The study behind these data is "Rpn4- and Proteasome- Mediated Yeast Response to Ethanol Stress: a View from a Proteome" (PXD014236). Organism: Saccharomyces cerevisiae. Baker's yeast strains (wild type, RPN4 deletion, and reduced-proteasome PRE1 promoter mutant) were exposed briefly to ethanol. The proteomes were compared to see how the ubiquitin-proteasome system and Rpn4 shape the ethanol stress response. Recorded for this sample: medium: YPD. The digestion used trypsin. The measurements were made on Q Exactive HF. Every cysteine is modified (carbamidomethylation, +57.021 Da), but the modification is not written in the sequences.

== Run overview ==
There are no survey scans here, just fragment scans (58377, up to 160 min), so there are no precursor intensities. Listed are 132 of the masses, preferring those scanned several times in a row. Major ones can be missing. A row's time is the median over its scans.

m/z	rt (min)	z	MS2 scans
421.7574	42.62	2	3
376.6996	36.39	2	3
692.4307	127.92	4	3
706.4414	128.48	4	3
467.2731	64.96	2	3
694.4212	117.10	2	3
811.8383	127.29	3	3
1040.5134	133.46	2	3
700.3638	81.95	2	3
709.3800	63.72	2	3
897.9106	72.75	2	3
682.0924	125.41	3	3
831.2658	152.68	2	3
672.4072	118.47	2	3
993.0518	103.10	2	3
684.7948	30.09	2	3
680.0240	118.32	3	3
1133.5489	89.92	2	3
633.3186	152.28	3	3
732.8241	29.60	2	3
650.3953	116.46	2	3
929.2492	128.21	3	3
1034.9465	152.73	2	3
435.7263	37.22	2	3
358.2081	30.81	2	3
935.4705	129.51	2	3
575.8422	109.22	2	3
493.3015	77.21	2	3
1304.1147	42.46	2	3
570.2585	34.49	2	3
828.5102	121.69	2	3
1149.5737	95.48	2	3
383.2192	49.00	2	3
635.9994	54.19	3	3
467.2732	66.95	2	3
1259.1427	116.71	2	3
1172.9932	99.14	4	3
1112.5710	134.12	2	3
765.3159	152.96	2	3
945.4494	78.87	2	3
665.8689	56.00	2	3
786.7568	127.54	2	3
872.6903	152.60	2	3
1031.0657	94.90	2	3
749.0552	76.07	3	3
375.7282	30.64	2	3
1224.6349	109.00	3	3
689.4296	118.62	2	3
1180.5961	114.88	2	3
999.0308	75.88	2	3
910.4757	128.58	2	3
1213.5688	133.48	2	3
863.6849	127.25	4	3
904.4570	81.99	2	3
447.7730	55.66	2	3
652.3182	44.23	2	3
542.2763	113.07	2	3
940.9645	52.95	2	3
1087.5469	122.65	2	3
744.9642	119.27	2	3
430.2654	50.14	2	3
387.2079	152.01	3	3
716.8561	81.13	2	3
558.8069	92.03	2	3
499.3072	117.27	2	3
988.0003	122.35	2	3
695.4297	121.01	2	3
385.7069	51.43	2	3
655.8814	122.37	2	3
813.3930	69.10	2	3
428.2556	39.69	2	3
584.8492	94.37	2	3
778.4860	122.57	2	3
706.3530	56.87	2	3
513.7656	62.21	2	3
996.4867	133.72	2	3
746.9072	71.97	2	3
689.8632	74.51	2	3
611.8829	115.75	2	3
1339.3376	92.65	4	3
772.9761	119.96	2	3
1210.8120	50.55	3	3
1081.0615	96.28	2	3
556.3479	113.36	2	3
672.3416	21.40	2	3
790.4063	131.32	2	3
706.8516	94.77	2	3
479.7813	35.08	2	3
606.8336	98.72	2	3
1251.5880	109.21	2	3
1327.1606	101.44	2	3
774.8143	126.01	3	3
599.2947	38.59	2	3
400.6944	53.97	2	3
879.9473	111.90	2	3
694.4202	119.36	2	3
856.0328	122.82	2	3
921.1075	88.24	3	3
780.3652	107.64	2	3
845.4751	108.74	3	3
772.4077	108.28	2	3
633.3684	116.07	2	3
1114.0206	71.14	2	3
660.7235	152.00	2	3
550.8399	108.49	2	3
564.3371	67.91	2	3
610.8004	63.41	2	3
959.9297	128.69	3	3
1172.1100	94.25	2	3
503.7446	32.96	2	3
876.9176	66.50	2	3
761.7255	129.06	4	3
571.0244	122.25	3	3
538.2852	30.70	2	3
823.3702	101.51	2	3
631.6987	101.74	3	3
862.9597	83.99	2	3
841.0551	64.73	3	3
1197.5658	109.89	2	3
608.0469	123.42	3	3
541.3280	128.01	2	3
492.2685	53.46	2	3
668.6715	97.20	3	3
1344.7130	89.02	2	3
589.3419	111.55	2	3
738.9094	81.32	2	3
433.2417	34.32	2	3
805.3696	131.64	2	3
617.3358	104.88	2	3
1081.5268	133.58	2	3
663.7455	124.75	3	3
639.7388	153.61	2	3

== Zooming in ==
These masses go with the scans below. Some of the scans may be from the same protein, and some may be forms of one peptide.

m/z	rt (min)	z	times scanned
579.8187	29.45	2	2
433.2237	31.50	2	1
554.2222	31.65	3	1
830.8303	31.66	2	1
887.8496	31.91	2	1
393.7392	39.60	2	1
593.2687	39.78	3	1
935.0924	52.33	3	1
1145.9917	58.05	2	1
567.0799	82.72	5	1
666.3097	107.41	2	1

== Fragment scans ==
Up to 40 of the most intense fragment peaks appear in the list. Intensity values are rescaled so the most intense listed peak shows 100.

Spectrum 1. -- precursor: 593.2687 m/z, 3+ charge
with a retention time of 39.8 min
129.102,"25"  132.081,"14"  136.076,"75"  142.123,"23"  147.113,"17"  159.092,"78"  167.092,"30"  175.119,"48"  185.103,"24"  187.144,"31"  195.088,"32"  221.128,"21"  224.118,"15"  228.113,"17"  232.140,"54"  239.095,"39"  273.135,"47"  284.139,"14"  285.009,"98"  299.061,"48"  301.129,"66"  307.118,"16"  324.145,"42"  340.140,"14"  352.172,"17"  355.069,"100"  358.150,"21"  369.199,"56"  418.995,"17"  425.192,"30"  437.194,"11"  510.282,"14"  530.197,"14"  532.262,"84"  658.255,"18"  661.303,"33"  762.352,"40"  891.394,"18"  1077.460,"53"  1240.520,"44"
Sequence: ITWHYGEETEYHGR
Conf.: 99%
Source protein: Respiratory growth induced protein 1 (RGI1, P40043)
Annotated peaks: 136.08 (immonium Y), 159.09 (immonium W), 167.09 (internal HG-CO), 175.12 (y1), 185.10 (y3++), 187.14 (a2), 195.09 (internal HG), 232.14 (y2), 273.14 (internal HY-CO), 301.13 (internal HY), 324.15 (internal WH), 352.17 (y3-NH3), 358.15 (internal HYG), 369.20 (y3), 425.19 (internal TWH), 437.19 (y7-H2O++), 532.26 (y4), 661.30 (y5), 762.35 (y6), 891.39 (y7), 1077.46 (y9), 1240.52 (y10)

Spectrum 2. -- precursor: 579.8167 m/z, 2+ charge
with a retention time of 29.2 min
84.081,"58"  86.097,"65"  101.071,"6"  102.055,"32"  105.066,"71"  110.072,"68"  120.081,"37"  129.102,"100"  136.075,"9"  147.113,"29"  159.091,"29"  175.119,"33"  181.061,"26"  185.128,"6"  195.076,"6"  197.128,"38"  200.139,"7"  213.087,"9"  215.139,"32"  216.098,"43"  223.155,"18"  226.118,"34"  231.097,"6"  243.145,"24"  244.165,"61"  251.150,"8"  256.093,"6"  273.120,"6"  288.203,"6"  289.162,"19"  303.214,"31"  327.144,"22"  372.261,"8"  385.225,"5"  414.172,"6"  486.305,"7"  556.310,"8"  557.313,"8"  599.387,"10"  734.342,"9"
Sequence: SQGTWLNKPK
Conf.: 99%
Source protein: Regulation of enolase protein 1 (REE1, P40893)
Annotated peaks: 84.08 (immonium K-NH3), 86.10 (immonium L/I), 101.07 (immonium Q), 129.10 (y1-H2O), 147.11 (y1), 159.09 (immonium W), 216.10 (b2), 244.17 (y2), 256.09 (b3-NH3), 273.12 (b3), 372.26 (y3), 486.31 (y4), 599.39 (y5)

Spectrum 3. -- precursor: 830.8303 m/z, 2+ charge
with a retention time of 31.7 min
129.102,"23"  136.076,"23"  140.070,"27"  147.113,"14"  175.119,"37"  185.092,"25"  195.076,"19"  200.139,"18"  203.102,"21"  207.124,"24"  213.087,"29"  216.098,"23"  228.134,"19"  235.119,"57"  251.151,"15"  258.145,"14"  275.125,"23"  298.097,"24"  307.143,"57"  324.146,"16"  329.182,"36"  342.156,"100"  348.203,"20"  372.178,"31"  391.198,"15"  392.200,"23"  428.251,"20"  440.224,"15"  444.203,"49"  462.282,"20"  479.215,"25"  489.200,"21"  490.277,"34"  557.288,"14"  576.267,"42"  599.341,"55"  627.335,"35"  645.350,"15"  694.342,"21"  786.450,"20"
Sequence: ETEDDDFDHLHCK
Conf.: 90%
Source protein: Respiratory growth induced protein 1 (RGI1, P40043)
Annotated peaks: 129.10 (y1-H2O), 147.11 (y1), 203.10 (a2), 213.09 (b2-H2O), 307.14 (y2), 444.20 (y3), 557.29 (y4), 694.34 (y5)

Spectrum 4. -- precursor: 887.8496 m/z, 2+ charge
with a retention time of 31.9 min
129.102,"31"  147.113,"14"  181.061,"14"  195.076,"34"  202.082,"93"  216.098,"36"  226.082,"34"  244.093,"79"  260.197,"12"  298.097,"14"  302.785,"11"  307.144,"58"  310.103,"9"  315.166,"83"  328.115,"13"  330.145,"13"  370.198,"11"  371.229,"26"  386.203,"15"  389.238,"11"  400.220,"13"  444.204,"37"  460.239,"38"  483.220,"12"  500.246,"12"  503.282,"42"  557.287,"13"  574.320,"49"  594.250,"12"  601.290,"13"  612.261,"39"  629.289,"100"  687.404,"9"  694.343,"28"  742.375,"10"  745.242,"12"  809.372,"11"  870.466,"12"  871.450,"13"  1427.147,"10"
Against scan 3, the neutral mass is about 114.04 Da heavier. Shared peaks include scan 3's y1, y2, y3, y4 and y5.
Sequence: NETEDDDFDHLHCK
Conf.: 99%
Source protein: Respiratory growth induced protein 1 (RGI1, P40043)
Annotated peaks: 129.10 (y1-H2O), 147.11 (y1), 216.10 (a2), 226.08 (b2-H2O), 244.09 (b2), 307.14 (y2), 328.12 (b3-NH3), 444.20 (y3), 557.29 (y4), 694.34 (y5), 809.37 (y6)

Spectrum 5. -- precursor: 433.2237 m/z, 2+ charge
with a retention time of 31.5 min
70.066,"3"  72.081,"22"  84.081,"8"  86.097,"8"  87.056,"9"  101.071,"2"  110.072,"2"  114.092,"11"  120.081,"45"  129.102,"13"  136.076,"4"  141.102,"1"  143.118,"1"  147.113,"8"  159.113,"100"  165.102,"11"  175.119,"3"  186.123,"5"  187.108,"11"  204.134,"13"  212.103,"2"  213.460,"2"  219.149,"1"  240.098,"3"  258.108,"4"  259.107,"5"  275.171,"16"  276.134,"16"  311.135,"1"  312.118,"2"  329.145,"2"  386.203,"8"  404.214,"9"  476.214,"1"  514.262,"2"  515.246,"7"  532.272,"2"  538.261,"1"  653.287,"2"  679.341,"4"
Sequence: SVFQEAGK
Conf.: 99%
Source protein: Regulation of enolase protein 1 (REE1, P40893)
Annotated peaks: 72.08 (immonium V), 84.08 (immonium K-NH3), 101.07 (immonium Q), 120.08 (immonium F), 129.10 (y1-H2O), 147.11 (y1), 159.11 (a2), 186.12 (y2-H2O), 187.11 (b2), 204.13 (y2), 240.10 (internal QE-H2O), 258.11 (internal QE), 275.17 (y3), 276.13 (internal FQ), 311.14 (internal QEA-H2O), 329.15 (internal QEA), 386.20 (y4-H2O), 404.21 (y4), 476.21 (internal FQEA), 514.26 (y5-H2O), 515.25 (y5-NH3), 532.27 (y5), 679.34 (y6)

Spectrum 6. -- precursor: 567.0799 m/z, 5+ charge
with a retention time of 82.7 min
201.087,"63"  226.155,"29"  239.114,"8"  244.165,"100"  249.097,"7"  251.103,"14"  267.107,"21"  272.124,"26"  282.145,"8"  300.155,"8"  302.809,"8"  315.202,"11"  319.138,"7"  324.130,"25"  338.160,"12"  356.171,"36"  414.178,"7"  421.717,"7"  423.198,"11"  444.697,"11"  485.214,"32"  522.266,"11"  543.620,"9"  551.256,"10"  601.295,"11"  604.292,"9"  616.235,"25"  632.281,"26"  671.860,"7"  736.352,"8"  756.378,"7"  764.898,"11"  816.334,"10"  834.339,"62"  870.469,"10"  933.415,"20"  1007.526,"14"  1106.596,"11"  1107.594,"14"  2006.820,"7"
Sequence: AFHEFSDVAEAVADHVVHAQDGALAPK
Conf.: 90%
Source protein: 6-phosphogluconolactonase-like protein 2 (SOL2, P37262)
Annotated peaks: 201.09 (internal AE), 226.16 (y2-H2O), 239.11 (internal HE-CO), 244.17 (y2), 249.10 (internal HE-H2O), 267.11 (internal HE), 272.12 (internal AEA), 282.15 (internal VAE-H2O), 300.16 (internal VAE), 315.20 (y3), 324.13 (internal ADH), 338.16 (b3-H2O), 356.17 (b3), 414.18 (internal FHE), 423.20 (internal VADH), 485.21 (b4), 632.28 (b5), 671.86 (y13++), 756.38 (y15-NH3++), 764.90 (y15++), 816.33 (b7-H2O), 834.34 (b7), 870.47 (y9), 933.42 (b8), 1007.53 (y10), 1106.60 (y11), 1107.59 (y11 M+1)

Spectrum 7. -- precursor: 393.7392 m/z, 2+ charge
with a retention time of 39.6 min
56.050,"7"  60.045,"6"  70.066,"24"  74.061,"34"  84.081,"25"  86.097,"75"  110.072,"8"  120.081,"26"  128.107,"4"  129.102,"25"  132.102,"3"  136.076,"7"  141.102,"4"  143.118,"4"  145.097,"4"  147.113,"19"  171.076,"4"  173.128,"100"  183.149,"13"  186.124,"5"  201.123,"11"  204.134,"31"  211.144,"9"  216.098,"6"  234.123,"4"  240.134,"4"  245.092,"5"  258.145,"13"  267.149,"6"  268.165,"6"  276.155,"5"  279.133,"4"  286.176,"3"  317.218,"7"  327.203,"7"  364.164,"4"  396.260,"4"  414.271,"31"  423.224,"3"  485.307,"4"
Sequence: SLTAPLGK
Conf.: 99%
Source protein: Regulation of enolase protein 1 (REE1, P40893)
Annotated peaks: 60.05 (a1), 70.07 (immonium P), 74.06 (immonium T), 84.08 (immonium K-NH3), 86.10 (immonium L/I), 129.10 (y1-H2O), 147.11 (y1), 173.13 (a2), 183.15 (internal PL-CO), 186.12 (y2-H2O), 201.12 (b2), 204.13 (y2), 211.14 (internal PL), 268.17 (internal PLG), 286.18 (internal LTA), 317.22 (y3), 396.26 (y4-H2O), 414.27 (y4), 485.31 (y5)

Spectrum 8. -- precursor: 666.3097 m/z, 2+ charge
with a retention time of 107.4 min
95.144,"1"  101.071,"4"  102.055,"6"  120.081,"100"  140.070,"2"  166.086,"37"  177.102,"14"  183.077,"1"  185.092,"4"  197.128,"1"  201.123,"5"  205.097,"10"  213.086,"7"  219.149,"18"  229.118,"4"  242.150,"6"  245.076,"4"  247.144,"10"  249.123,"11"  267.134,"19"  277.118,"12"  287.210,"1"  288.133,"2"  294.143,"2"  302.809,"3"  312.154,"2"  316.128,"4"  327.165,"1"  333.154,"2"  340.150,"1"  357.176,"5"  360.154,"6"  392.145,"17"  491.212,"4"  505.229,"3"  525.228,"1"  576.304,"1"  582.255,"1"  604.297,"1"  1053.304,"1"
Sequence: VFEDLQGFETF
Conf.: 99%
Source protein: Respiratory growth induced protein 1 (RGI1, P40043)
Annotated peaks: 101.07 (immonium Q), 102.06 (immonium E), 120.08 (immonium F), 166.09 (y1), 177.10 (internal GF-CO), 201.12 (internal DL-CO), 205.10 (internal GF), 219.15 (a2), 229.12 (internal DL), 242.15 (internal LQ), 245.08 (internal ED), 247.14 (b2), 249.12 (y2-H2O), 267.13 (y2), 277.12 (internal FE), 333.15 (internal QGF), 357.18 (internal DLQ), 392.15 (internal FED), 491.21 (b4), 505.23 (internal FEDL), 576.30 (a5), 582.26 (y5-H2O), 604.30 (b5)

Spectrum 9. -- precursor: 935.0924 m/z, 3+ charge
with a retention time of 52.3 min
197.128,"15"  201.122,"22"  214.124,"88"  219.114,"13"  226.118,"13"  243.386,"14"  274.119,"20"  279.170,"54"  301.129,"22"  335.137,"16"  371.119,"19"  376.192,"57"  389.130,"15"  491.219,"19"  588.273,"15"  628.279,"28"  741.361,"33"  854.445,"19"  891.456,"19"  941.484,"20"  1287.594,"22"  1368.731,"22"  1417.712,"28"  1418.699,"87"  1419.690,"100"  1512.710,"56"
Sequence: DGESLSSSVHYQPQGSDSSLLHDNSR selected as M+1
Conf.: 90%
Source protein: Beta-glucan synthesis-associated protein KRE6 (KRE6, P32486)
Annotated peaks: 371.12 (b4-H2O), 376.19 (y3), 389.13 (b4), 491.22 (y4), 628.28 (y5), 741.36 (y6), 854.45 (y7), 941.48 (y8), 1287.59 (y12), 1512.71 (y14)

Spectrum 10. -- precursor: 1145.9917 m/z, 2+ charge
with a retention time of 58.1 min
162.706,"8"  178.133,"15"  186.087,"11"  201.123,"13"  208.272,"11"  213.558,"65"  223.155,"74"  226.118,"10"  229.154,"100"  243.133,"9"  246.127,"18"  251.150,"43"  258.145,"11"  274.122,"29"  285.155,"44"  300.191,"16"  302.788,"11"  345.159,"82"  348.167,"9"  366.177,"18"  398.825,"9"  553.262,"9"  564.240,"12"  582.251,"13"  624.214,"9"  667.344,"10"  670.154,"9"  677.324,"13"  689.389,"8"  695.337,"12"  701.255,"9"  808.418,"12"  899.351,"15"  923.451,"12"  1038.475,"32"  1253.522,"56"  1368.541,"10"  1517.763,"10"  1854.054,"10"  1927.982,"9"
Sequence: HIDESLIDDPQECADNYEK
Conf.: 99%
Source protein: 6-phosphogluconolactonase-like protein 2 (SOL2, P37262)
Annotated peaks: 201.12 (internal SL), 223.16 (a2), 226.12 (internal PQ), 251.15 (b2), 258.15 (y2-H2O), 348.17 (b3-H2O), 366.18 (b3), 553.26 (y4), 564.24 (b5-H2O), 582.25 (b5), 667.34 (a6), 677.32 (b6-H2O), 695.34 (b6), 701.26 (internal PQECAD), 808.42 (b7), 899.35 (y7), 923.45 (b8), 1038.48 (b9), 1253.52 (y10), 1368.54 (y11)

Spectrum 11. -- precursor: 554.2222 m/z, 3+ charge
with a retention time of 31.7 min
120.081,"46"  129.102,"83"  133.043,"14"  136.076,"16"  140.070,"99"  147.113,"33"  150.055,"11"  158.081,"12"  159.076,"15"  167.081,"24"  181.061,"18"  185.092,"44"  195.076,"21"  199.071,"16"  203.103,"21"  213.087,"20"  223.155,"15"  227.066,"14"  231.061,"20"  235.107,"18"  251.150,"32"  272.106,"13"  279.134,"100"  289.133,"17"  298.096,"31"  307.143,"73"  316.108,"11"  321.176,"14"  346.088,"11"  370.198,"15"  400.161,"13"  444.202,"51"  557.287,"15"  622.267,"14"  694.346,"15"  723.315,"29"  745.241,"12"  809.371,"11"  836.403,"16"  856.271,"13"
Same neutral mass as scan 3, in a different charge state and at about the same time. The peaks in common include that scan's y1, y2, y3, y4 and y5.
Sequence: ETEDDDFDHLHCK
Conf.: 99%
Source protein: Respiratory growth induced protein 1 (RGI1, P40043)
Annotated peaks: 120.08 (immonium F), 129.10 (y1-H2O), 133.04 (immonium C(cam)), 147.11 (y1), 203.10 (a2), 213.09 (b2-H2O), 289.13 (y2-H2O), 307.14 (y2), 346.09 (internal DDD), 400.16 (internal FDH), 444.20 (y3), 557.29 (y4), 694.35 (y5), 809.37 (y6)

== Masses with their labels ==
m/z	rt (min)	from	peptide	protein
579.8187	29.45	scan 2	SQGTWLNKPK	REE1
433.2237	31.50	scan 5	SVFQEAGK	REE1
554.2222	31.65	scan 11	ETEDDDFDHLHCK	RGI1
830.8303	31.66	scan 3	ETEDDDFDHLHCK	RGI1
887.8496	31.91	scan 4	NETEDDDFDHLHCK	RGI1
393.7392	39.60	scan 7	SLTAPLGK	REE1
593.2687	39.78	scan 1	ITWHYGEETEYHGR	RGI1
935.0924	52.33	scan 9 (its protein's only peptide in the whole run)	DGESLSSSVHYQPQGSDSSLLHDNSR selected as M+1	KRE6 (rests on one peptide)
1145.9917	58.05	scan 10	HIDESLIDDPQECADNYEK	SOL2
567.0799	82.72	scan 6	AFHEFSDVAEAVADHVVHAQDGALAPK	SOL2
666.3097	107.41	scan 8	VFEDLQGFETF	RGI1

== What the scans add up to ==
- Scans 1, 3, 4, 8 and 11: 4 peptides of Respiratory growth induced protein 1 (RGI1, P40043). These scans cover residues 24-34, 37-50 and 119-132 of its 161 residues.
- Scans 2, 5 and 7: 3 peptides of Regulation of enolase protein 1 (REE1, P40893). These scans cover residues 10-27 and 185-192 of its 198 residues.
- Scans 6 and 10: 2 peptides of 6-phosphogluconolactonase-like protein 2 (SOL2, P37262). These scans cover residues 10-36 and 158-176 of its 315 residues.